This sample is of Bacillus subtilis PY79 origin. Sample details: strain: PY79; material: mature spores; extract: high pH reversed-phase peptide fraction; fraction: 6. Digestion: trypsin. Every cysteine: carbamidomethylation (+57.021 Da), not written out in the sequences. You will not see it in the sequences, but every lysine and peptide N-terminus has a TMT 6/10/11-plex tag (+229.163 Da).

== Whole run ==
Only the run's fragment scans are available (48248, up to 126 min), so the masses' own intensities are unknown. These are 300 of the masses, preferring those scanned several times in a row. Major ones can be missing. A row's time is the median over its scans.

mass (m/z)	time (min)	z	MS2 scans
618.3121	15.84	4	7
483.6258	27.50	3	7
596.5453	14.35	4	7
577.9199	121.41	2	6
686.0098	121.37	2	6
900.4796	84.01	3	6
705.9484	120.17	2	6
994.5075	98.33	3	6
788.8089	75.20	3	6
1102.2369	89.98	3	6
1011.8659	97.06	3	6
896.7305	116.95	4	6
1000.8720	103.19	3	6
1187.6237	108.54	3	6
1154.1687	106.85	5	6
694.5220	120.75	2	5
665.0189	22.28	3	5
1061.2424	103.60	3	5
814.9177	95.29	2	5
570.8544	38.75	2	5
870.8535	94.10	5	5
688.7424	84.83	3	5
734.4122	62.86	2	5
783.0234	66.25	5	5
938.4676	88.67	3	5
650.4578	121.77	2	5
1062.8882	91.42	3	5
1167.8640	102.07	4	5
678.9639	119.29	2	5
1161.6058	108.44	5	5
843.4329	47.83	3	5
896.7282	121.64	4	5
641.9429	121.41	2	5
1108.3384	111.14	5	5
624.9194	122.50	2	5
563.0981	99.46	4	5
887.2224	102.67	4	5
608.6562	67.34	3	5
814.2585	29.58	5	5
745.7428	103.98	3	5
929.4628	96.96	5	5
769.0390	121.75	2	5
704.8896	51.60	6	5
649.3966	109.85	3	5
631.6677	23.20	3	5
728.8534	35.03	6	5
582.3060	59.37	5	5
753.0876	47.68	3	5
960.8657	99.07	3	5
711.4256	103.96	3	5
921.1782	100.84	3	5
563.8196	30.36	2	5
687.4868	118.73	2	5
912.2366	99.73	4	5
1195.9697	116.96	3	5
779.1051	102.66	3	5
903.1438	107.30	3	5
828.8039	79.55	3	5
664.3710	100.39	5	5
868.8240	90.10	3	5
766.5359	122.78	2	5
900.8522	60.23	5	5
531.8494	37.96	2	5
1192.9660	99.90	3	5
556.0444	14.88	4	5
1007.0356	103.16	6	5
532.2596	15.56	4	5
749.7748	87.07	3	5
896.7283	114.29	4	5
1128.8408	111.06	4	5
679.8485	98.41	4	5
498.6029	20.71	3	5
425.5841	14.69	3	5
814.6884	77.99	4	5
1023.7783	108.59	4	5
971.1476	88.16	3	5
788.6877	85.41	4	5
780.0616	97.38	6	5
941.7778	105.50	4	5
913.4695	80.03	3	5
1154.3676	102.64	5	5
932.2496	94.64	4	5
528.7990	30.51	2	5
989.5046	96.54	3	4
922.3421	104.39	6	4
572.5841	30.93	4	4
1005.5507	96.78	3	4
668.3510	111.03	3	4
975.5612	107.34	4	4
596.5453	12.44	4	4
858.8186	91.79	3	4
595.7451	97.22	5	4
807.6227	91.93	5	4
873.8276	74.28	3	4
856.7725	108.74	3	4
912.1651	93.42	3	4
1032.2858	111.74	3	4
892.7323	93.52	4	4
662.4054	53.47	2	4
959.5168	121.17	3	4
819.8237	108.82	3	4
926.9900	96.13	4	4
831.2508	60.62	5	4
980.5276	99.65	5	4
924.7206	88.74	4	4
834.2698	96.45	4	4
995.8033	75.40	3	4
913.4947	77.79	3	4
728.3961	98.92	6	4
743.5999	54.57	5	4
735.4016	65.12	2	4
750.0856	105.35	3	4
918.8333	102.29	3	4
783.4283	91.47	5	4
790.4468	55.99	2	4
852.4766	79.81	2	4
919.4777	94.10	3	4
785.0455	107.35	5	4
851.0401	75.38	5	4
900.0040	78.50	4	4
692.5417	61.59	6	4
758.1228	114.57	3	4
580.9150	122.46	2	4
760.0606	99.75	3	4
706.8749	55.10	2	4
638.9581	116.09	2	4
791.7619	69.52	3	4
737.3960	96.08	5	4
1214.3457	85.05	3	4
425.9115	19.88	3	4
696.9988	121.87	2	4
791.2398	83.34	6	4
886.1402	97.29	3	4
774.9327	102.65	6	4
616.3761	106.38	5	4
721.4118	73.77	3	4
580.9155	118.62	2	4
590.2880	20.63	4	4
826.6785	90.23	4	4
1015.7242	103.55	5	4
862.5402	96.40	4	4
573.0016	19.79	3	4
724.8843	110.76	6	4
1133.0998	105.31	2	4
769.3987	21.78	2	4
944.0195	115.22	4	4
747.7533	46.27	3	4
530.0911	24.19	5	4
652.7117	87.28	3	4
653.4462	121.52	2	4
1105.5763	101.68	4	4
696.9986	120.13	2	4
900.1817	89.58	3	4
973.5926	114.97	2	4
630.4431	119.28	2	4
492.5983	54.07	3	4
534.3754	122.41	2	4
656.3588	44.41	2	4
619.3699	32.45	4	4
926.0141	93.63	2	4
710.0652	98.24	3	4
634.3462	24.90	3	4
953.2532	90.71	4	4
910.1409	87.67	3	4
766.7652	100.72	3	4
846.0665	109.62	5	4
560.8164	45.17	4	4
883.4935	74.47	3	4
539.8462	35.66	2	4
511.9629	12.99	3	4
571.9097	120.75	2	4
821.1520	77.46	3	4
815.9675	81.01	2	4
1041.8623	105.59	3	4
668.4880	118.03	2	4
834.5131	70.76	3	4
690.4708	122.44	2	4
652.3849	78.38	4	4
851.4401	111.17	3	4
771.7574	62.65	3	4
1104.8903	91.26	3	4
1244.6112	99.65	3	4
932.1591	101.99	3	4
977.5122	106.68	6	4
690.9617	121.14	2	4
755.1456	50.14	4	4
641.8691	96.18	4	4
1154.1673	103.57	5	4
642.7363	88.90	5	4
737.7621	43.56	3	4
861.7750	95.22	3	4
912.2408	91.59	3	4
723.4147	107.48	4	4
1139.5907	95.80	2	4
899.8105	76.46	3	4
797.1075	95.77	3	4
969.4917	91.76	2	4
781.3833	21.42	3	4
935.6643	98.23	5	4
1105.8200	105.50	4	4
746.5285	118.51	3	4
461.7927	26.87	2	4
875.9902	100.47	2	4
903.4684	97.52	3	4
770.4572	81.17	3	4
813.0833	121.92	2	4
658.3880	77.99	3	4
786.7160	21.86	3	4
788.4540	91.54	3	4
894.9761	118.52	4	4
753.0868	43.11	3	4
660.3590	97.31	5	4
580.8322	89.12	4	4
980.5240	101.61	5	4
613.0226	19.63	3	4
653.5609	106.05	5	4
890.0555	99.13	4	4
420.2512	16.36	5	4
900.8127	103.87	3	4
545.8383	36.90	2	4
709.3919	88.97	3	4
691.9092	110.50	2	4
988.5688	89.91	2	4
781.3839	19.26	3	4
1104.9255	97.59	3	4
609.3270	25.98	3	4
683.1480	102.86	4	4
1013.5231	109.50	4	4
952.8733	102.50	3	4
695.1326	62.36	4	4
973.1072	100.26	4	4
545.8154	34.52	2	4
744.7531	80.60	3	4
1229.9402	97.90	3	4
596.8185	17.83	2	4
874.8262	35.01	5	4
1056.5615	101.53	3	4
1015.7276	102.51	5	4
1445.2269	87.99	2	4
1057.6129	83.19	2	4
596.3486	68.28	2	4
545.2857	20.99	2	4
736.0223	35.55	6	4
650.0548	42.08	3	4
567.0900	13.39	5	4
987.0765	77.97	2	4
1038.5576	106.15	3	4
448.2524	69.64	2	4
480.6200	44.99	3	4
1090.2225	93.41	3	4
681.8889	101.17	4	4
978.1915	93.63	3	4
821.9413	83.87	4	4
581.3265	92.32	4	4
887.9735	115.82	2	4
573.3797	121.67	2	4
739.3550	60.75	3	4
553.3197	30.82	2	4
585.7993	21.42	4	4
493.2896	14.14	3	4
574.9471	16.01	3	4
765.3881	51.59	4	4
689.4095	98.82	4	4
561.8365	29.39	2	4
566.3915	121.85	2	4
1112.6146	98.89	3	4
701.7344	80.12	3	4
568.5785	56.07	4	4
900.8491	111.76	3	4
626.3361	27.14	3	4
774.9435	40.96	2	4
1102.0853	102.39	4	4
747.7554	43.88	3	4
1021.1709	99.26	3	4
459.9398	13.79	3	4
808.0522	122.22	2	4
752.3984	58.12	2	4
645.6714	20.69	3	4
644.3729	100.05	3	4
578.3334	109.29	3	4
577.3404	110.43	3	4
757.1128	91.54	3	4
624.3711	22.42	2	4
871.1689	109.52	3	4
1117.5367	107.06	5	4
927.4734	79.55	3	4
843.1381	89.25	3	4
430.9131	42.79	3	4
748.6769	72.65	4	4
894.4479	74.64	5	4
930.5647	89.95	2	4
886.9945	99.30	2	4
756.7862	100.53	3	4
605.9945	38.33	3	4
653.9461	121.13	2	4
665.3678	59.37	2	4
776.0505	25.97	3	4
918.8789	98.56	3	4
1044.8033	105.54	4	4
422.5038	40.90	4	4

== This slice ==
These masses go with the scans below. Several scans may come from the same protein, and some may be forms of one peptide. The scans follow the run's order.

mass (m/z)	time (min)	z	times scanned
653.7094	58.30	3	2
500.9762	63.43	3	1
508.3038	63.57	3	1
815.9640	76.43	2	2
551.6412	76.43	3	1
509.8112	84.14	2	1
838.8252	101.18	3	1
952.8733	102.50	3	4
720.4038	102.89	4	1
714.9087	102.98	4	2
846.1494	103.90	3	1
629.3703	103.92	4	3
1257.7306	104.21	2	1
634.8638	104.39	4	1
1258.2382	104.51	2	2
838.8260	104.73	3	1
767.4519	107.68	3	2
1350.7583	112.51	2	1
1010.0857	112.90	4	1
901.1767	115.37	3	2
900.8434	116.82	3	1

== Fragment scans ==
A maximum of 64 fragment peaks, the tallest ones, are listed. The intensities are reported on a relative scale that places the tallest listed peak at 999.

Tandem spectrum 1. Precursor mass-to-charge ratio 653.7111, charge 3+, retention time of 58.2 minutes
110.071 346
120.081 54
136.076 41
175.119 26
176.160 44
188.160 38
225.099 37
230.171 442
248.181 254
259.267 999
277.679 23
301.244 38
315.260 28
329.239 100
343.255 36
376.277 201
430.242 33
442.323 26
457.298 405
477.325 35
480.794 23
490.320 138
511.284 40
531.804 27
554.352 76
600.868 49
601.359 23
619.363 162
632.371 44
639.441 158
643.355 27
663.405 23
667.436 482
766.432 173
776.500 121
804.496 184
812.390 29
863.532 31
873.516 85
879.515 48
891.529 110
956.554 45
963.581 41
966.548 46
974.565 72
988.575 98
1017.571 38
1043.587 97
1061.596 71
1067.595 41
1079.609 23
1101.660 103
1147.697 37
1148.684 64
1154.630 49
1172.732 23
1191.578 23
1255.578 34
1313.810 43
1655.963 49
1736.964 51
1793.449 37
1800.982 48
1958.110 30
Assignments: 376.277 y1 +K, 490.320 y2 +N, 619.363 y3 +E, 766.432 y4 +F, 879.515 y5 +L, 966.548 y6 +S, 1067.595 y7 +T, 1154.630 y8 +S, 329.239 b1 +V, 457.298 b2 +Q, 554.352 b3 +P, 667.436 b4 +L, 804.496 b5 +H, 891.529 b6 +S, 1079.609 b8 +TS, 873.516 b6-H2O, 974.565 b7-H2O, 1061.596 b8-H2O, 301.244 a1, 639.441 a4, 776.500 a5, 863.532 a6, 1958.110 p, 225.099 internal-HS, 110.071 imm(H), 120.081 imm(F), 230.171 tag ion
Proposed peptide: VQPLHSTSLFENK isolated at M+1 (0.99)
Protein: Ferredoxin--NADP reductase 2 (yumC, O05268)

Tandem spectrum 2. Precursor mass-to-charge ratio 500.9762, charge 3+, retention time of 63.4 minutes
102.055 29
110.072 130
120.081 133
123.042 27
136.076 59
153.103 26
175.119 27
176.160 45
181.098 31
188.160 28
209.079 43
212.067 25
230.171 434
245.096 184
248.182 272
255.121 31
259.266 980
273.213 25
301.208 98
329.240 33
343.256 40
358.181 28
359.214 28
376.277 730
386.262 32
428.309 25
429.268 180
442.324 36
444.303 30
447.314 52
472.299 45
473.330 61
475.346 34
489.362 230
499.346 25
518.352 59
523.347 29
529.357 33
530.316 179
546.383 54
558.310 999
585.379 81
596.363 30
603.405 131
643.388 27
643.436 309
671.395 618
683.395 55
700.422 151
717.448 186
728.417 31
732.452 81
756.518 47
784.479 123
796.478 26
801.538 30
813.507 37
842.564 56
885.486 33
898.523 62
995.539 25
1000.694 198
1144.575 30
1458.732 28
Assignments: 376.277 y1 +K, 489.362 y2 +L, 603.405 y3 +N, 717.448 y4 +N, 301.208 b1 +A, 429.268 b2 +Q, 558.310 b3 +E, 671.395 b4 +L, 784.479 b5 +I, 898.523 b6 +N, 700.422 y4-NH3, 813.507 y5-NH3, 995.539 b7-NH3, 273.213 a1, 530.316 a3, 102.055 imm(E), 230.171 tag ion
Proposed peptide: AQELINNLK (0.99)
Protein: Ferredoxin--NADP reductase 2 (yumC, O05268)

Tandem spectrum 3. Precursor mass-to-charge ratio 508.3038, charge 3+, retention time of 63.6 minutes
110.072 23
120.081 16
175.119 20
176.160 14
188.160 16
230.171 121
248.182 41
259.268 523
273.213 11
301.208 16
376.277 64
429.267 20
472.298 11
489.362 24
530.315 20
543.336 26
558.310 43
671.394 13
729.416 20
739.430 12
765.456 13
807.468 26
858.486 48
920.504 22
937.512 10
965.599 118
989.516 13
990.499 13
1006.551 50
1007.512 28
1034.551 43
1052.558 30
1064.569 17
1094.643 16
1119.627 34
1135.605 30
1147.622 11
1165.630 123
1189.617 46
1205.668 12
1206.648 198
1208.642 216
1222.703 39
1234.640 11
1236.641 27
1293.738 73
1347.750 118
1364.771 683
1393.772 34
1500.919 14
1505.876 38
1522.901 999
Assignments: none
Proposed peptide: none found

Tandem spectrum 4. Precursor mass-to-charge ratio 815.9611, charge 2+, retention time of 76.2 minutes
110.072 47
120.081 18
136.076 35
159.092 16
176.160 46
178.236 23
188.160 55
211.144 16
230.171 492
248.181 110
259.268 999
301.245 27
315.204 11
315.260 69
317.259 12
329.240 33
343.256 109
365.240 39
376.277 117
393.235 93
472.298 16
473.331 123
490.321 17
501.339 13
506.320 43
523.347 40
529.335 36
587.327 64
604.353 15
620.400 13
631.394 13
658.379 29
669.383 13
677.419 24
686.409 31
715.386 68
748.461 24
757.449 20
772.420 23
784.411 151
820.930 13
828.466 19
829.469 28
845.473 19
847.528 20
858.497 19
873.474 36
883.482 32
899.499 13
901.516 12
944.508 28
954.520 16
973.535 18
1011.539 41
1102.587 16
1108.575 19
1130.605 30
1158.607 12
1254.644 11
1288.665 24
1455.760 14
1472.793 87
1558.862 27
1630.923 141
Assignments: 376.277 y1 +K, 473.331 y2 +P, 620.400 y3 +F, 677.419 y4 +G, 748.461 y5 +A, 847.528 y6 +V, 393.235 b1 +Y, 506.320 b2 +I, 669.383 b3 +Y, 784.411 b4 +D, 883.482 b5 +V, 954.520 b6 +A, 1011.539 b7 +G, 1158.607 b8 +F, 365.240 a1, 1630.923 p, 120.081 imm(F), 136.076 imm(Y), 230.171 tag ion
Proposed peptide: YIYDVAGFPK (0.90)
Protein: Ferredoxin--NADP reductase 2 (yumC, O05268)

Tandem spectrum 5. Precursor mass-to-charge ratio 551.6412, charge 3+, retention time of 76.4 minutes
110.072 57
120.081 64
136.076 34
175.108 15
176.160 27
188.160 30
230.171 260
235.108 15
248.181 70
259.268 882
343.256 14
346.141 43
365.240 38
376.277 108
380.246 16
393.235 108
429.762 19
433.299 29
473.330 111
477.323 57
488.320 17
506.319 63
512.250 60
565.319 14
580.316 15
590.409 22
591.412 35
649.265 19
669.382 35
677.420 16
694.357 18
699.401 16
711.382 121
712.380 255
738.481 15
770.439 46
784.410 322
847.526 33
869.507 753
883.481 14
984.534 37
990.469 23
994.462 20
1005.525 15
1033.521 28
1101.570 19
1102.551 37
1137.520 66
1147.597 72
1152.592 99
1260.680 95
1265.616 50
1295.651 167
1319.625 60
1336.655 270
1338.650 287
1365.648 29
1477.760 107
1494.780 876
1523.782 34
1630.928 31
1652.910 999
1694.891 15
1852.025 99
Assignments: none
Proposed peptide: unknown

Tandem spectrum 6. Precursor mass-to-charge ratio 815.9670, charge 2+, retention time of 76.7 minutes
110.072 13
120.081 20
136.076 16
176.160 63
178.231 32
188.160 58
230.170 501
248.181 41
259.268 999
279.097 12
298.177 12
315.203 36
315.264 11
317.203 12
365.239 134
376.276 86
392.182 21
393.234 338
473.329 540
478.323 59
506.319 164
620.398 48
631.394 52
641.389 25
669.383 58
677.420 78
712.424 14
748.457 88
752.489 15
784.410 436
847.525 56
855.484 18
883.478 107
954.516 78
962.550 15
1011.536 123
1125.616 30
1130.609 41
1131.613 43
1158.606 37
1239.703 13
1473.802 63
Same precursor as scan 4. The peaks in common include scan 4's b7, b8, y1, y2, y3, y4, y5 and y6.
Assignments: 376.276 y1 +K, 473.329 y2 +P, 620.398 y3 +F, 677.420 y4 +G, 748.457 y5 +A, 847.525 y6 +V, 962.550 y7 +D, 1125.616 y8 +Y, 393.234 b1 +Y, 506.319 b2 +I, 669.383 b3 +Y, 784.410 b4 +D, 883.478 b5 +V, 954.516 b6 +A, 1011.536 b7 +G, 1158.606 b8 +F, 365.239 a1, 478.323 a2, 641.389 a3, 855.484 a5, 1130.609 a8, 279.097 internal-YD, 392.182 internal-IYD, 120.081 imm(F), 136.076 imm(Y), 230.170 tag ion, 1131.613 a8 13C
Proposed peptide: YIYDVAGFPK (0.99)
Protein: Ferredoxin--NADP reductase 2 (yumC, O05268)

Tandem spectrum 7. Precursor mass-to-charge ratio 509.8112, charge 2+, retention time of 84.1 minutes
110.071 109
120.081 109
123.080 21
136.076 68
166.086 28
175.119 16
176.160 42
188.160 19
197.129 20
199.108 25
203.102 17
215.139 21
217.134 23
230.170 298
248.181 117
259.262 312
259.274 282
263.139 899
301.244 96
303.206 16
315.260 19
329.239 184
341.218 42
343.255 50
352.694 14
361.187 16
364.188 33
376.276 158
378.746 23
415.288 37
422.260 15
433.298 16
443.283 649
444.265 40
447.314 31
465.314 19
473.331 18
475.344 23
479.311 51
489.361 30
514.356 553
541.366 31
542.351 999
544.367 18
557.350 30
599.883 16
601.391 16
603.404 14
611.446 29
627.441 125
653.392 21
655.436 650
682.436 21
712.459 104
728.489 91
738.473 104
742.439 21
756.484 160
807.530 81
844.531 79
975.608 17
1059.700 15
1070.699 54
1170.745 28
Assignments: 166.086 y1 +F, 263.139 y2 +P, 364.188 y3 +T, 329.239 b1 +V, 443.283 b2 +N, 542.351 b3 +V, 655.436 b4 +L, 756.484 b5 +T, 738.473 b5-H2O, 301.244 a1, 415.288 a2, 514.356 a3, 627.441 a4, 728.489 a5, 197.129 internal-LT-H2O, 199.108 internal-TP, 215.139 internal-LT, 120.081 imm(F), 230.170 tag ion
Proposed peptide: VNVLTPF (0.98)
Protein: Ferredoxin--NADP reductase 2 (yumC, O05268)

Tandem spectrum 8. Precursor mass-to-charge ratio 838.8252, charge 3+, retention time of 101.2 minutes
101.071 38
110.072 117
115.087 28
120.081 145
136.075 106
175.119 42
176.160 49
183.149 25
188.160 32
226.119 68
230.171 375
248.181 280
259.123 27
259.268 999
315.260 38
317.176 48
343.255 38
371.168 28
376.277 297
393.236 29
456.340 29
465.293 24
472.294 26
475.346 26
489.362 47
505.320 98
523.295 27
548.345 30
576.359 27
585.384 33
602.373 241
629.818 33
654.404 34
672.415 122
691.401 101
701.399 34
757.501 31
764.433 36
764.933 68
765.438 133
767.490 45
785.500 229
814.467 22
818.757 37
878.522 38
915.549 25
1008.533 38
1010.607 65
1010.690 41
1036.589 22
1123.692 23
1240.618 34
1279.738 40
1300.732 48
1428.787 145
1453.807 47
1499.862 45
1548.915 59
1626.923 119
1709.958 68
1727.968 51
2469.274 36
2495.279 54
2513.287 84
Assignments: 376.277 y1 +K, 505.320 y2 +E, 602.373 y3 +P, 765.438 y4 +Y, 878.522 y5 +L, 1036.589 y7 +SA, 343.255 b1 +I, 456.340 b2 +I, 585.384 b3 +E, 672.415 b4 +S, 785.500 b5 +L, 1010.607 b7 +PQ, 1123.692 b8 +L, 654.404 b4-H2O, 767.490 b5-H2O, 315.260 a1, 757.501 a5, 101.071 imm(Q), 136.075 imm(Y), 230.171 tag ion
Proposed peptide: IIESLPQLGGQLSALYPEK (0.99)
Protein: Ferredoxin--NADP reductase 2 (yumC, O05268)
Looks chimeric with: ENQDKINQVVTWSQAAM[Oxidation]EIWEK (4+, m/z 838.45): 691.401 y3, 1300.732 b7, 1428.787 b8, 1626.923 b10, 1727.968 b11

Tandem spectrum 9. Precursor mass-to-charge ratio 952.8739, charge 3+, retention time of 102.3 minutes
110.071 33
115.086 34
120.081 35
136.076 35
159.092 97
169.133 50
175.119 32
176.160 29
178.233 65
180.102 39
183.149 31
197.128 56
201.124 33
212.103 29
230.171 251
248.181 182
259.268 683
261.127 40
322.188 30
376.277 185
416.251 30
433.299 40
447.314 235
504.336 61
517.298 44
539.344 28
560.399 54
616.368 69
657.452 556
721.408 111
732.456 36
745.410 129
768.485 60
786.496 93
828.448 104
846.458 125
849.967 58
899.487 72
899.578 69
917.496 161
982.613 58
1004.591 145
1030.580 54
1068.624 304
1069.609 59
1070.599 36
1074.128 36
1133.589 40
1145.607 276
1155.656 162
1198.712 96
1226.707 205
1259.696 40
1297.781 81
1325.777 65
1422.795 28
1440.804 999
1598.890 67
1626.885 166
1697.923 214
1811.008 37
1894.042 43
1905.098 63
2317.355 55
Assignments: 376.277 y1 +K, 447.314 y2 +A, 560.399 y3 +I, 657.452 y4 +P, 786.496 y5 +E, 899.578 y6 +L, 1226.707 b11, 1325.777 b12 +V, 1440.804 b13 +D, 1626.885 b14 +W, 1697.923 b15 +A, 1811.008 b16 +L, 768.485 y5-H2O, 982.613 y7-CH4SO, 1422.795 b13-H2O, 1894.042 b17-CH4SO, 1198.712 a11, 1297.781 a12, 1598.890 a14, 261.127 internal-LM[Oxidation], 159.092 imm(W), 230.171 tag ion
Proposed peptide: RVAILGGGDSAVDWALM[Oxidation]LEPIAK (0.99)
Protein: Ferredoxin--NADP reductase 2 (yumC, O05268)

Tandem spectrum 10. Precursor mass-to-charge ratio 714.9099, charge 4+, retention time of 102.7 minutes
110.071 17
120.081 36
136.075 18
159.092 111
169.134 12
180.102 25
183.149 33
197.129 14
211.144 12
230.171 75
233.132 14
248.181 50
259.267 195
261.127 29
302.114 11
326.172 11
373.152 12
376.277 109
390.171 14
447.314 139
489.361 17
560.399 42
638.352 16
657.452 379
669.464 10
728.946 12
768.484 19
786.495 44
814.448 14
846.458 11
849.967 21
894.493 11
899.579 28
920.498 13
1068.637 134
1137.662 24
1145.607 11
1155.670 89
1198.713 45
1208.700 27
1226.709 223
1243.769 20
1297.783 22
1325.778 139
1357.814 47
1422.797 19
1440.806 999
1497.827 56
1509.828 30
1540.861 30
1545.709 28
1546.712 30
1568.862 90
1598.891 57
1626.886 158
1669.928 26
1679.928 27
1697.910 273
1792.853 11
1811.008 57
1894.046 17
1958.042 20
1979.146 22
The same neutral mass as scan 9, in a different charge state and at about the same time. Recurring here: that scan's b15, b16, y1, y2, y3, y4, y5 and y6.
Assignments: 376.277 y1 +K, 447.314 y2 +A, 560.399 y3 +I, 657.452 y4 +P, 786.495 y5 +E, 899.579 y6 +L, 669.464 b4, 1068.637 b9, 1155.670 b10 +S, 1226.709 b11 +A, 1325.778 b12 +V, 1440.806 b13 +D, 1626.886 b14 +W, 1697.910 b15 +A, 1811.008 b16 +L, 1958.042 b17 +M[Oxidation], 768.484 y5-H2O, 1137.662 b10-H2O, 1208.700 b11-H2O, 1422.797 b13-H2O, 1894.046 b17-CH4SO, 1198.713 a11, 1297.783 a12, 1598.891 a14, 1669.928 a15, 183.149 internal-PI-CO, 211.144 internal-PI, 233.132 internal-LM[Oxidation]-CO, 261.127 internal-LM[Oxidation], 302.114 internal-DW, 373.152 internal-DWA, 390.171 internal-M[Oxidation]LE, 159.092 imm(W), 230.171 tag ion
Proposed peptide: RVAILGGGDSAVDWALM[Oxidation]LEPIAK (0.99)
Protein: Ferredoxin--NADP reductase 2 (yumC, O05268)

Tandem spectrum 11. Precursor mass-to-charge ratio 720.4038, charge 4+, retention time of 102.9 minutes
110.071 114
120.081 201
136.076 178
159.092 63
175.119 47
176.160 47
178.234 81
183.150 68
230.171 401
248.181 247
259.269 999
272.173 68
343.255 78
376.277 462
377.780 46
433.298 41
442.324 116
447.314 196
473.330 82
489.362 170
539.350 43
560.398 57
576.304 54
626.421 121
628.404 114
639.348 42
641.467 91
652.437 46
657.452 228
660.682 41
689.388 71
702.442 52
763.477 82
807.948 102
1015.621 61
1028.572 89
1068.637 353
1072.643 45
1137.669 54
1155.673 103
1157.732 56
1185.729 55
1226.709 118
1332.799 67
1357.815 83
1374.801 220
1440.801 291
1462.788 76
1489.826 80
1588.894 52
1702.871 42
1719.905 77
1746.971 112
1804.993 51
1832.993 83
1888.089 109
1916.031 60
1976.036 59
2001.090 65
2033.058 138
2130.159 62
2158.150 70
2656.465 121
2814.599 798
Assignments: 376.277 y1 +K, 447.314 y2 +A, 560.398 y3 +I, 657.452 y4 +P, 1068.637 b9, 1155.673 b10 +S, 1226.709 b11 +A, 1462.788 b13 +VD[Cation:Na], 1719.905 b15 +WA, 1832.993 b16 +L, 1489.826 y11-CH4SO, 1588.894 y12-CH4SO, 1746.971 y14-CH4SO, 1976.036 y17-CH4SO, 2033.058 y18-CH4SO, 539.350 b3-NH3, 652.437 b4-NH3, 1137.669 b10-H2O, 1702.871 b15-NH3, 1916.031 b17-CH4SO, 2158.150 b19-CH4SO, 1804.993 a16, 159.092 imm(W), 230.171 tag ion
Proposed peptide: RVAILGGGDSAVDWALM[Oxidation]LEPIAK and a sodium ion in place of a proton (+21.982 Da), position not fixed by the fragments (0.40); else anything else (0.60)
Protein: Ferredoxin--NADP reductase 2 (yumC, O05268), if the peptide is right

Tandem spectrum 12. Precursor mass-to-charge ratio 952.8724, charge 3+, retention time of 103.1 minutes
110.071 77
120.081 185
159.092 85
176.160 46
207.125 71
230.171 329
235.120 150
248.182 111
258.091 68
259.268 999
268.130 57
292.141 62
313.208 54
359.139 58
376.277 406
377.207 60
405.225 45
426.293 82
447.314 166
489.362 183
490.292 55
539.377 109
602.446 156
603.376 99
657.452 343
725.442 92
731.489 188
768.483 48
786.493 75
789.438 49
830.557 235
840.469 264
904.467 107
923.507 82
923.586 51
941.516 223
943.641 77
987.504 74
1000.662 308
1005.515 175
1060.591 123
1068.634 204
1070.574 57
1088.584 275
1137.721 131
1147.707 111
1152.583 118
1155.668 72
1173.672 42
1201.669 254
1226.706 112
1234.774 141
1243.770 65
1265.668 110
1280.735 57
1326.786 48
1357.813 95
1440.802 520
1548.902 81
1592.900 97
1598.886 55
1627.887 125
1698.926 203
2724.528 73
The same precursor as scan 9. Shared peaks include scan 9's b11, b13, y1, y2, y4 and y5.
Assignments: 376.277 y1 +K, 447.314 y2 +A, 657.452 y4 +PI, 786.493 y5 +E, 1068.634 b9, 1155.668 b10 +S, 1226.706 b11 +A, 1440.802 b13 +VD, 768.483 y5-H2O, 159.092 imm(W), 230.171 tag ion
Proposed peptide: RVAILGGGDSAVDWALM[Oxidation]LEPIAK (0.90)
Protein: Ferredoxin--NADP reductase 2 (yumC, O05268)
Looks chimeric with: M[Oxidation]LLGEDTFLPCTPHGIVELLK (3+, m/z 953.19): 489.362 y2, 490.292 b2, 602.446 y3, 603.376 b3, 731.489 y4, 789.438 b5, 830.557 y5, 904.467 b6, 943.641 y6, 1000.662 y7, 1005.515 b7, 1137.721 y8, 1152.583 b8, 1234.774 y9, 1265.668 b9, 1592.900 y12

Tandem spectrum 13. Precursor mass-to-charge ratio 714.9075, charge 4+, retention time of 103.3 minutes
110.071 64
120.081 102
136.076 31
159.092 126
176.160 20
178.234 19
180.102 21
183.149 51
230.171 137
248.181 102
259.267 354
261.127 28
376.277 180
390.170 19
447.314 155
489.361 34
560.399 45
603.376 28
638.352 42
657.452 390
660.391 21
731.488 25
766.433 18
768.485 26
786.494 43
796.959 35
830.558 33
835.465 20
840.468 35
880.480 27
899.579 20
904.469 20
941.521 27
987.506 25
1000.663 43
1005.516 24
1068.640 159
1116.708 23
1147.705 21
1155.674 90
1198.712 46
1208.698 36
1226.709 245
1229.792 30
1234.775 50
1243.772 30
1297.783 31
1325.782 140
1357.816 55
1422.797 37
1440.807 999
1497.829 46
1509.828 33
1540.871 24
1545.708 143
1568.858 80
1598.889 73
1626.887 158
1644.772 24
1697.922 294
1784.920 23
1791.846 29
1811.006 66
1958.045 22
The same neutral mass as scan 9, in a different charge state. Shared peaks include that scan's b15, b16, y1, y2, y3, y4, y5 and y6.
Assignments: 376.277 y1 +K, 447.314 y2 +A, 560.399 y3 +I, 657.452 y4 +P, 786.494 y5 +E, 899.579 y6 +L, 766.433 y11^2+, 1068.640 b9, 1155.674 b10 +S, 1226.709 b11 +A, 1325.782 b12 +V, 1440.807 b13 +D, 1626.887 b14 +W, 1697.922 b15 +A, 1811.006 b16 +L, 1958.045 b17 +M[Oxidation], 768.485 y5-H2O, 1208.698 b11-H2O, 1422.797 b13-H2O, 1198.712 a11, 1297.783 a12, 1598.889 a14, 261.127 internal-LM[Oxidation], 390.170 internal-M[Oxidation]LE, 159.092 imm(W), 230.171 tag ion
Proposed peptide: RVAILGGGDSAVDWALM[Oxidation]LEPIAK (0.99)
Protein: Ferredoxin--NADP reductase 2 (yumC, O05268)

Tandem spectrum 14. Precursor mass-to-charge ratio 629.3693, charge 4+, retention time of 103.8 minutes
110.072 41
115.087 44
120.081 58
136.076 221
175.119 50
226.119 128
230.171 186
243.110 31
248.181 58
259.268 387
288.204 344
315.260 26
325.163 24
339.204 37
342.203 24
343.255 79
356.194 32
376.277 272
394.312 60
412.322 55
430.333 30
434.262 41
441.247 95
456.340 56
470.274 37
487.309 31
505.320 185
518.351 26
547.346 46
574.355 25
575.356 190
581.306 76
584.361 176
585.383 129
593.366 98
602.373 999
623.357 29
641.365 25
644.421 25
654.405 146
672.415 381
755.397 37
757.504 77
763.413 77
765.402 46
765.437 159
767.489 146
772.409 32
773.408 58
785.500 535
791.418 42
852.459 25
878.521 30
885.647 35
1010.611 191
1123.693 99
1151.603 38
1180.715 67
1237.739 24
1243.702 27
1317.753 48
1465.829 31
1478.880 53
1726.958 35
Same neutral mass as scan 8, in a different charge state, but 3 min later. Shared peaks include scan 8's b5, b7, b8, y1, y2, y3, y4 and y5.
Assignments: 376.277 y1 +K, 505.320 y2 +E, 602.373 y3 +P, 765.437 y4 +Y, 878.521 y5 +L, 343.255 b1 +I, 456.340 b2 +I, 585.383 b3 +E, 672.415 b4 +S, 785.500 b5 +L, 1010.611 b7 +PQ, 1123.693 b8 +L, 1180.715 b9 +G, 1237.739 b10 +G, 1478.880 b12 +QL, 487.309 y2-H2O, 584.361 y3-H2O, 654.405 b4-H2O, 767.489 b5-H2O, 315.260 a1, 644.421 a4, 757.504 a5, 226.119 internal-PQ, 243.110 internal-GGQ, 339.204 internal-LPQ, 356.194 internal-QLGG, 581.306 internal-PQLGGQ, 136.076 imm(Y), 230.171 tag ion
Proposed peptide: IIESLPQLGGQLSALYPEK (0.99)
Protein: Ferredoxin--NADP reductase 2 (yumC, O05268)

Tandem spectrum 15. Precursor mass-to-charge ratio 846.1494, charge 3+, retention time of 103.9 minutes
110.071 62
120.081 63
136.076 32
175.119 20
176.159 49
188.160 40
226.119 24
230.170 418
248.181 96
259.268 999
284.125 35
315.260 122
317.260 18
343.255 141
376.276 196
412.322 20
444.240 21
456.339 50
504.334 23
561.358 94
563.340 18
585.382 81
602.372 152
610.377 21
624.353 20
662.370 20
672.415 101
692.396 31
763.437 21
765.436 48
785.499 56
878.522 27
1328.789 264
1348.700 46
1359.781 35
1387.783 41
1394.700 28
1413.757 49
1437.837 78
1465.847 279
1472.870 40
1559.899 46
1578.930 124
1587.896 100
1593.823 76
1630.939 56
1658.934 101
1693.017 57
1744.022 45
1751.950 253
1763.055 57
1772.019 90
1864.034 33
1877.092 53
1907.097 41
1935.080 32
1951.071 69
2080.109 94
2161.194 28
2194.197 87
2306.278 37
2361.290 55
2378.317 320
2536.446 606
Assignments: none
Proposed peptide: none found

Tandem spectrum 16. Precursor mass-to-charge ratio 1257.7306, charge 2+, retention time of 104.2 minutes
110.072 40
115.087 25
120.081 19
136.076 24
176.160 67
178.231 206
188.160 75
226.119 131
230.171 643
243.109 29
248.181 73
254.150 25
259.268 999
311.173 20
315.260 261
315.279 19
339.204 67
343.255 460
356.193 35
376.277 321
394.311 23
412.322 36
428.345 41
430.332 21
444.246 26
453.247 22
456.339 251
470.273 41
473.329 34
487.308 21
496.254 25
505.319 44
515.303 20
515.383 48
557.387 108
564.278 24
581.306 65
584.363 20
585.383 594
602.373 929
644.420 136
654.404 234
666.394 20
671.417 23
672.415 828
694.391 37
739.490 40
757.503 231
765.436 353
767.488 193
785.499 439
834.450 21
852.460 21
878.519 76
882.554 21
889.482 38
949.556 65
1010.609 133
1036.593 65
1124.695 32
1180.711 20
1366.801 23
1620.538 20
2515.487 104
Same neutral mass as scan 14, in a different charge state and at about the same time. Recurring here: scan 14's b5, b7, b9, y1, y2, y3, y4 and y5.
Assignments: 376.277 y1 +K, 505.319 y2 +E, 602.373 y3 +P, 765.436 y4 +Y, 878.519 y5 +L, 949.556 y6 +A, 1036.593 y7 +S, 343.255 b1 +I, 456.339 b2 +I, 585.383 b3 +E, 672.415 b4 +S, 785.499 b5 +L, 882.554 b6 +P, 1010.609 b7 +Q, 1180.711 b9 +LG, 487.308 y2-H2O, 584.363 y3-H2O, 654.404 b4-H2O, 767.488 b5-H2O, 315.260 a1, 428.345 a2, 557.387 a3, 644.420 a4, 757.503 a5, 226.119 internal-PQ, 243.109 internal-GGQ, 339.204 internal-LPQ, 356.193 internal-QLGG, 453.247 internal-PQLGG, 581.306 internal-PQLGGQ, 136.076 imm(Y), 230.171 tag ion
Proposed peptide: IIESLPQLGGQLSALYPEK (0.99)
Protein: Ferredoxin--NADP reductase 2 (yumC, O05268)

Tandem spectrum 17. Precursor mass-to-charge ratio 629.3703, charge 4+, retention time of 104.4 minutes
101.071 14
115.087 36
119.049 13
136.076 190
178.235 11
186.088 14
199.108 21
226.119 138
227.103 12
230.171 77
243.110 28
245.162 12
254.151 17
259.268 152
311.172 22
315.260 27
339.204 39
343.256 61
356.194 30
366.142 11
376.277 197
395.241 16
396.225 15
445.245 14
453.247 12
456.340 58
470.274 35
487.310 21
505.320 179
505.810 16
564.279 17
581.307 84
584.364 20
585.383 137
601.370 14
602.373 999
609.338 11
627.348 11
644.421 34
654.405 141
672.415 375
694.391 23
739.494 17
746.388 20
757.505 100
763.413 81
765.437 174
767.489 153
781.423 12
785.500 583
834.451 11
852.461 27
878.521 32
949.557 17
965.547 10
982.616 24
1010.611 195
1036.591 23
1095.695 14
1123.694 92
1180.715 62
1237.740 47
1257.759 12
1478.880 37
Same neutral mass as scan 8, at another charge, but 3 min later. Shared peaks include scan 8's b7, b8, y1, y2, y3, y4, y5 and y7.
Assignments: 376.277 y1 +K, 505.320 y2 +E, 602.373 y3 +P, 765.437 y4 +Y, 878.521 y5 +L, 949.557 y6 +A, 1036.591 y7 +S, 965.547 y16^2+, 343.256 b1 +I, 456.340 b2 +I, 585.383 b3 +E, 672.415 b4 +S, 785.500 b5 +L, 1010.611 b7 +PQ, 1123.694 b8 +L, 1180.715 b9 +G, 1237.740 b10 +G, 1478.880 b12 +QL, 487.310 y2-H2O, 584.364 y3-H2O, 654.405 b4-H2O, 767.489 b5-H2O, 315.260 a1, 644.421 a4, 757.505 a5, 982.616 a7, 1095.695 a8, 186.088 internal-GQ, 199.108 internal-PE-CO, 226.119 internal-PQ, 227.103 internal-PE, 243.110 internal-GGQ, 339.204 internal-LPQ, 356.194 internal-QLGG, 396.225 internal-PQLG, 445.245 internal-ALYP, 453.247 internal-PQLGG, 581.307 internal-PQLGGQ, 101.071 imm(Q), 136.076 imm(Y), 230.171 tag ion
Proposed peptide: IIESLPQLGGQLSALYPEK (0.99)
Protein: Ferredoxin--NADP reductase 2 (yumC, O05268)

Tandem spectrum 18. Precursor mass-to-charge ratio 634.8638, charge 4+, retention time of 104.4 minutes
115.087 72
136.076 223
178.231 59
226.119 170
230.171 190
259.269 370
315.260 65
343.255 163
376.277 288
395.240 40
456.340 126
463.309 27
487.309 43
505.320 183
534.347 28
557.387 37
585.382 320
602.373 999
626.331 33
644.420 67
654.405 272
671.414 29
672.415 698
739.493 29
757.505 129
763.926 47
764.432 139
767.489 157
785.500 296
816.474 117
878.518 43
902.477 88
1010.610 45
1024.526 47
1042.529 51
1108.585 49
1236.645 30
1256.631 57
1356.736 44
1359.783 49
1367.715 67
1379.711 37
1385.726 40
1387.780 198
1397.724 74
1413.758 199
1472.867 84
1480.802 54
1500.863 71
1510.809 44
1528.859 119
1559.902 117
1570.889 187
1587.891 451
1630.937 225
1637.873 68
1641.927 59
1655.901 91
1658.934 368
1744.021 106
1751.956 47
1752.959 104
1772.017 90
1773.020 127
Assignments: none
Proposed peptide: none found

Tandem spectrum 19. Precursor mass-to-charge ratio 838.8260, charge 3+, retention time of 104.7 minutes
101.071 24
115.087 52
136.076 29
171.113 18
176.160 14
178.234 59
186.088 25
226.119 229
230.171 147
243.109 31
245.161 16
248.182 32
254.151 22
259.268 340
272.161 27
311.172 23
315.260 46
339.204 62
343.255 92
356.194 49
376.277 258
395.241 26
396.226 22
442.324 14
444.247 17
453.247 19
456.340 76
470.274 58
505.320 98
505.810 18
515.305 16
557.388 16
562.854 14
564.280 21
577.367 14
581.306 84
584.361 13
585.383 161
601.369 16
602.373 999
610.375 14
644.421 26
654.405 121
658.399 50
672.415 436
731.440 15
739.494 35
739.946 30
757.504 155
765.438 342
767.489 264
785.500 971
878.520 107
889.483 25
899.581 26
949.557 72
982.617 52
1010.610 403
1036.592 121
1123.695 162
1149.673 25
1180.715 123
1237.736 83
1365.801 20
Same precursor as scan 8, but 4 min later. The peaks in common include that scan's b7, b8, y1, y2, y3, y4, y5 and y7.
Assignments: 376.277 y1 +K, 505.320 y2 +E, 602.373 y3 +P, 765.438 y4 +Y, 878.520 y5 +L, 949.557 y6 +A, 1036.592 y7 +S, 1149.673 y8 +L, 343.255 b1 +I, 456.340 b2 +I, 585.383 b3 +E, 672.415 b4 +S, 785.500 b5 +L, 1010.610 b7 +PQ, 1123.695 b8 +L, 1180.715 b9 +G, 1237.736 b10 +G, 1365.801 b11 +Q, 584.361 y3-H2O, 654.405 b4-H2O, 767.489 b5-H2O, 315.260 a1, 557.388 a3, 644.421 a4, 757.504 a5, 982.617 a7, 171.113 internal-LG, 186.088 internal-GQ, 226.119 internal-PQ, 243.109 internal-GGQ, 254.151 internal-LSA-H2O, 272.161 internal-LSA, 339.204 internal-LPQ, 356.194 internal-QLGG, 396.226 internal-PQLG, 453.247 internal-PQLGG, 581.306 internal-PQLGGQ, 101.071 imm(Q), 136.076 imm(Y), 230.171 tag ion
Proposed peptide: IIESLPQLGGQLSALYPEK (0.99)
Protein: Ferredoxin--NADP reductase 2 (yumC, O05268)

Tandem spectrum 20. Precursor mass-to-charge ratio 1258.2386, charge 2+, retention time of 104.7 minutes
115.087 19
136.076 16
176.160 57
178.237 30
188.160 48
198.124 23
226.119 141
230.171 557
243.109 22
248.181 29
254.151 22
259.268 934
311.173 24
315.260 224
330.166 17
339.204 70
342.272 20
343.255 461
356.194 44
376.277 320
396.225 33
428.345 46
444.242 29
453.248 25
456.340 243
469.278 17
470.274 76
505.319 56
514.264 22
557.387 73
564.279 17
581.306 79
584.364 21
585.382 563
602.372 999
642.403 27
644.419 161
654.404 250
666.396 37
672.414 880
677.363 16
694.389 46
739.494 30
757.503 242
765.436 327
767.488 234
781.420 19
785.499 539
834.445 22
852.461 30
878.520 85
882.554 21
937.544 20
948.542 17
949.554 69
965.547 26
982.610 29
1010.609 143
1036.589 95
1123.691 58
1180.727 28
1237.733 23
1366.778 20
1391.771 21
Assignments: 376.277 y1 +K, 505.319 y2 +E, 602.372 y3 +P, 765.436 y4 +Y, 878.520 y5 +L, 949.554 y6 +A, 1036.589 y7 +S, 1391.771 y11, 965.547 y16^2+, 343.255 b1 +I, 456.340 b2 +I, 585.382 b3 +E, 672.414 b4 +S, 785.499 b5 +L, 882.554 b6 +P, 1010.609 b7 +Q, 1123.691 b8 +L, 1180.727 b9 +G, 1237.733 b10 +G, 584.364 y3-H2O, 654.404 b4-H2O, 767.488 b5-H2O, 315.260 a1, 428.345 a2, 557.387 a3, 644.419 a4, 757.503 a5, 982.610 a7, 198.124 internal-PQ-CO, 226.119 internal-PQ, 243.109 internal-GGQ, 330.166 internal-IES, 339.204 internal-LPQ, 356.194 internal-QLGG, 396.225 internal-PQLG, 453.248 internal-PQLGG, 581.306 internal-PQLGGQ, 136.076 imm(Y), 230.171 tag ion
Proposed peptide: IIESLPQLGGQLSALYPEK isolated at M+1 (0.99)
Protein: Ferredoxin--NADP reductase 2 (yumC, O05268)

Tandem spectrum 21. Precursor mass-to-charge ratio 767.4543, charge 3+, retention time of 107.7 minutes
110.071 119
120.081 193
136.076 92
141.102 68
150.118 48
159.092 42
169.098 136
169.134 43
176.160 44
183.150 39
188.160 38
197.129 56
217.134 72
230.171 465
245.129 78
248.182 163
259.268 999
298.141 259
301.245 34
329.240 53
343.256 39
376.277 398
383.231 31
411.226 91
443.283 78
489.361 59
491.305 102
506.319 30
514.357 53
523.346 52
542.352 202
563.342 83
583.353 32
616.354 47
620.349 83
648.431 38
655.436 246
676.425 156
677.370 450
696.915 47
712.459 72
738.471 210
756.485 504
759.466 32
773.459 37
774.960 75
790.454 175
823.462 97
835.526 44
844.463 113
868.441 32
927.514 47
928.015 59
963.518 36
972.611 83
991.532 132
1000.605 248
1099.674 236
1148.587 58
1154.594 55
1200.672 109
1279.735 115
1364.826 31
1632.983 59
Assignments: 376.277 y1 +K, 491.305 y2 +D, 620.349 y3 +E, 677.370 y4 +G, 790.454 y5 +I, 1200.672 y9, 329.240 b1 +V, 443.283 b2 +N, 542.352 b3 +V, 655.436 b4 +L, 756.485 b5 +T, 1000.605 b7 +PF, 1099.674 b8 +V, 738.471 b5-H2O, 835.526 b6-H2O, 301.245 a1, 514.357 a3, 972.611 a7, 141.102 internal-PA-CO, 169.098 internal-PA, 169.134 internal-VP-CO, 197.129 internal-VP, 217.134 internal-PF-CO, 245.129 internal-PF, 298.141 internal-PAE, 411.226 internal-PAEL, 120.081 imm(F), 230.171 tag ion
Proposed peptide: VNVLTPFVPAELIGEDK isolated at M+1 (0.99)
Protein: Ferredoxin--NADP reductase 2 (yumC, O05268)

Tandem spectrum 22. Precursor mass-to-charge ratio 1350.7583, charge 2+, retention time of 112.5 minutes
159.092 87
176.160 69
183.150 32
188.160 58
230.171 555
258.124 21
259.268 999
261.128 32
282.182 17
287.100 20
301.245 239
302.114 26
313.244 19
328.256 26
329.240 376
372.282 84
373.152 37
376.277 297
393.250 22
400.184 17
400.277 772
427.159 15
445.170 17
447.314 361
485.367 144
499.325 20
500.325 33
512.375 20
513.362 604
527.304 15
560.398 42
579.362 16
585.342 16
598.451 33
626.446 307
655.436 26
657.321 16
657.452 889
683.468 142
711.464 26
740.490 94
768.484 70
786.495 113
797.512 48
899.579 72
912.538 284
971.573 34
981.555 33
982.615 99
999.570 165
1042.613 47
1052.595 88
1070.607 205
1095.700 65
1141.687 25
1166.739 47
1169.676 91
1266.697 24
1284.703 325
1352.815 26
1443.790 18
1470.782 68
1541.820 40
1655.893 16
Relative to scan 12, the neutral mass is about 156.09 Da lighter. Shared peaks include that scan's y1, y2, y4 and y5. Moved by the same mass: scan 12's b9 to 912.538 (b8 here), b10 to 999.570 (b9 here), b11 to 1070.607 (b10 here), b13 to 1284.703 (b12 here).
Assignments: 376.277 y1 +K, 447.314 y2 +A, 560.398 y3 +I, 657.452 y4 +P, 786.495 y5 +E, 899.579 y6 +L, 329.240 b1 +V, 400.277 b2 +A, 513.362 b3 +I, 626.446 b4 +L, 683.468 b5 +G, 740.490 b6 +G, 797.512 b7 +G, 912.538 b8 +D, 999.570 b9 +S, 1070.607 b10 +A, 1169.676 b11 +V, 1284.703 b12 +D, 1470.782 b13 +W, 1541.820 b14 +A, 768.484 y5-H2O, 982.615 y7-CH4SO, 1095.700 y8-CH4SO, 1141.687 y8-H2O, 1166.739 y9-CH4SO, 1352.815 y10-CH4SO, 981.555 b9-H2O, 1052.595 b10-H2O, 1266.697 b12-H2O, 301.245 a1, 372.282 a2, 485.367 a3, 598.451 a4, 971.573 a9, 1042.613 a10, 258.124 internal-WA, 261.128 internal-LM[Oxidation], 282.182 internal-PIA, 287.100 internal-GGGD, 302.114 internal-DW, 373.152 internal-DWA, 159.092 imm(W), 230.171 tag ion
Proposed peptide: VAILGGGDSAVDWALM[Oxidation]LEPIAK (0.99)
Protein: Ferredoxin--NADP reductase 2 (yumC, O05268)

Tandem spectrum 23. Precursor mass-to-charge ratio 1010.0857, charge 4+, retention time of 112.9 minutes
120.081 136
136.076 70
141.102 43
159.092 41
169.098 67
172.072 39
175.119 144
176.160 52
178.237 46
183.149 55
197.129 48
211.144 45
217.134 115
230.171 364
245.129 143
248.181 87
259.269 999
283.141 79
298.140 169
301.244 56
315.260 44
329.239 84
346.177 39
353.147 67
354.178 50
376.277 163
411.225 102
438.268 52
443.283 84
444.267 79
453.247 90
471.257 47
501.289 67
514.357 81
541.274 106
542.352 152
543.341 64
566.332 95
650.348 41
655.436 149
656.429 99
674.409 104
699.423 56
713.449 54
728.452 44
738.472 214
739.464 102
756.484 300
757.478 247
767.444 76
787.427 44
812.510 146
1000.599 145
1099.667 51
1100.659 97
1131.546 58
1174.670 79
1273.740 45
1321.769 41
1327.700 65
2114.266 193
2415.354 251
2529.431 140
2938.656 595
Relative to scan 7, this peptide measures about 3018.71 Da heavier. The peaks in common include scan 7's b1, b2, b3, b4 and b5.
Assignments: 175.119 y1 +R, 1174.670 y8, 1273.740 y9 +V, 2114.266 y14, 2415.354 y17 +GED, 2938.656 y22, 329.239 b1 +V, 443.283 b2 +N, 542.352 b3 +V, 655.436 b4 +L, 756.484 b5 +T, 1000.599 b7 +PF, 1099.667 b8 +V, 738.472 b5-H2O, 301.244 a1, 514.357 a3, 298.140 internal-PAE, 346.177 internal-TPF, 411.225 internal-PAEL, 728.452 internal-KIEQ, 120.081 imm(F), 230.171 tag ion
Proposed peptide: VNVLTPFVPAELIGEDKIEQLVLEEVKGDR (0.90)
Protein: Ferredoxin--NADP reductase 2 (yumC, O05268)

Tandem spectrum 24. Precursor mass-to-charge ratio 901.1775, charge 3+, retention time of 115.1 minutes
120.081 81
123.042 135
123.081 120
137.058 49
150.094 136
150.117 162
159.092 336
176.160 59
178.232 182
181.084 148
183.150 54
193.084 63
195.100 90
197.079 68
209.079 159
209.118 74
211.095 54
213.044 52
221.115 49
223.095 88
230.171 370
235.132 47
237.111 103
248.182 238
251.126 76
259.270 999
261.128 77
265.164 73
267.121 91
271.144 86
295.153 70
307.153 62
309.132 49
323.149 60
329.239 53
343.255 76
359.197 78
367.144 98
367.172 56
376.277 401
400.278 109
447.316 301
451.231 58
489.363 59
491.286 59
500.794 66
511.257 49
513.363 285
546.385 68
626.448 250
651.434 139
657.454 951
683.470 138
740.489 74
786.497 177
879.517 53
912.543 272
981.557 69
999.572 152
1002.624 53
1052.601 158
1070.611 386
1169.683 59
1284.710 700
Assignments: 376.277 y1 +K, 447.316 y2 +A, 657.454 y4 +PI, 786.497 y5 +E, 329.239 b1 +V, 400.278 b2 +A, 513.363 b3 +I, 626.448 b4 +L, 683.470 b5 +G, 740.489 b6 +G, 912.543 b8 +GD, 999.572 b9 +S, 1070.611 b10 +A, 1169.683 b11 +V, 1284.710 b12 +D, 981.557 b9-H2O, 1052.601 b10-H2O, 879.517 p-CH4SO^3+, 261.128 internal-LM[Oxidation], 159.092 imm(W), 230.171 tag ion
Proposed peptide: VAILGGGDSAVDWALM[Oxidation]LEPIAK isolated at M+1 (0.95)
Protein: Ferredoxin--NADP reductase 2 (yumC, O05268)

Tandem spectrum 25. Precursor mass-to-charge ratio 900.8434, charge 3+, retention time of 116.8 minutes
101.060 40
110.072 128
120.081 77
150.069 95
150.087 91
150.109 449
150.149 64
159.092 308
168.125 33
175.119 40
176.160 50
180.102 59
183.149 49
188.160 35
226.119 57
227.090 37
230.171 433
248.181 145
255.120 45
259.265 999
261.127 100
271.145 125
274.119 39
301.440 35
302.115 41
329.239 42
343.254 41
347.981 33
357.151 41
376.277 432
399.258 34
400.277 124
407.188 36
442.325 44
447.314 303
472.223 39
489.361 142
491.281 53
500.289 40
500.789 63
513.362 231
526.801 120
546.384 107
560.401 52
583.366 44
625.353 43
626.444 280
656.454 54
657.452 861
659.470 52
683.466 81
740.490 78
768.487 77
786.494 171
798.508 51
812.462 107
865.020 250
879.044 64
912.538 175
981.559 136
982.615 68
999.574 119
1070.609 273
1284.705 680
Same neutral mass as scan 22, at another charge, but 4 min later. The peaks in common include scan 22's b9, b10, b12, y1, y2, y3, y4 and y5.
Assignments: 376.277 y1 +K, 447.314 y2 +A, 560.401 y3 +I, 657.452 y4 +P, 786.494 y5 +E, 329.239 b1 +V, 400.277 b2 +A, 513.362 b3 +I, 626.444 b4 +L, 683.466 b5 +G, 740.490 b6 +G, 912.538 b8 +GD, 999.574 b9 +S, 1070.609 b10 +A, 1284.705 b12 +VD, 768.487 y5-H2O, 982.615 y7-CH4SO, 981.559 b9-H2O, 261.127 internal-LM[Oxidation], 274.119 internal-DW-CO, 302.115 internal-DW, 472.223 internal-AVDW, 159.092 imm(W), 230.171 tag ion
Proposed peptide: VAILGGGDSAVDWALM[Oxidation]LEPIAK (0.99)
Protein: Ferredoxin--NADP reductase 2 (yumC, O05268)

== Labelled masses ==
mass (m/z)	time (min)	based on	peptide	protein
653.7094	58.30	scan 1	VQPLHSTSLFENK isolated at M+1	yumC
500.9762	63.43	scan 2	AQELINNLK	yumC
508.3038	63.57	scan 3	unlabelled	-
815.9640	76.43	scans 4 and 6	YIYDVAGFPK	yumC
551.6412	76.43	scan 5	unlabelled	-
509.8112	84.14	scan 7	VNVLTPF	yumC
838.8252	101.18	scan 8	IIESLPQLGGQLSALYPEK	yumC
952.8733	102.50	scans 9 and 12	RVAILGGGDSAVDWALM[Oxidation]LEPIAK	yumC
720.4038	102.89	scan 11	RVAILGGGDSAVDWALM[Oxidation]LEPIAK + a sodium ion in place of a proton (+21.982 Da) (site open) (only a guess)	yumC, if the peptide is right
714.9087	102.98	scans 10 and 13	RVAILGGGDSAVDWALM[Oxidation]LEPIAK	yumC
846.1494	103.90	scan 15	unlabelled	-
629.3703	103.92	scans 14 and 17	IIESLPQLGGQLSALYPEK	yumC
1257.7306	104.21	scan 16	IIESLPQLGGQLSALYPEK	yumC
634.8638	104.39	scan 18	unlabelled	-
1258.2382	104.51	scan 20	IIESLPQLGGQLSALYPEK isolated at M+1	yumC
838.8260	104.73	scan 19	IIESLPQLGGQLSALYPEK	yumC
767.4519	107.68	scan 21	VNVLTPFVPAELIGEDK isolated at M+1	yumC
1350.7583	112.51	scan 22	VAILGGGDSAVDWALM[Oxidation]LEPIAK	yumC
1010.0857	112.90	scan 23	VNVLTPFVPAELIGEDKIEQLVLEEVKGDR	yumC
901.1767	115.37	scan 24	VAILGGGDSAVDWALM[Oxidation]LEPIAK isolated at M+1	yumC
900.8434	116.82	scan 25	VAILGGGDSAVDWALM[Oxidation]LEPIAK	yumC

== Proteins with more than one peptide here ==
- Scans 1, 2, 4, 6, 7, 8, 9, 10, 12, 13, 14, 16, 17, 19, 20, 21, 22, 23, 24 and 25: 9 peptides of Ferredoxin--NADP reductase 2 (yumC, O05268). These scans cover residues 35-63, 66-74, 156-178, 204-233 and 320-332 of its 332 residues. Scan 11 may belong here too.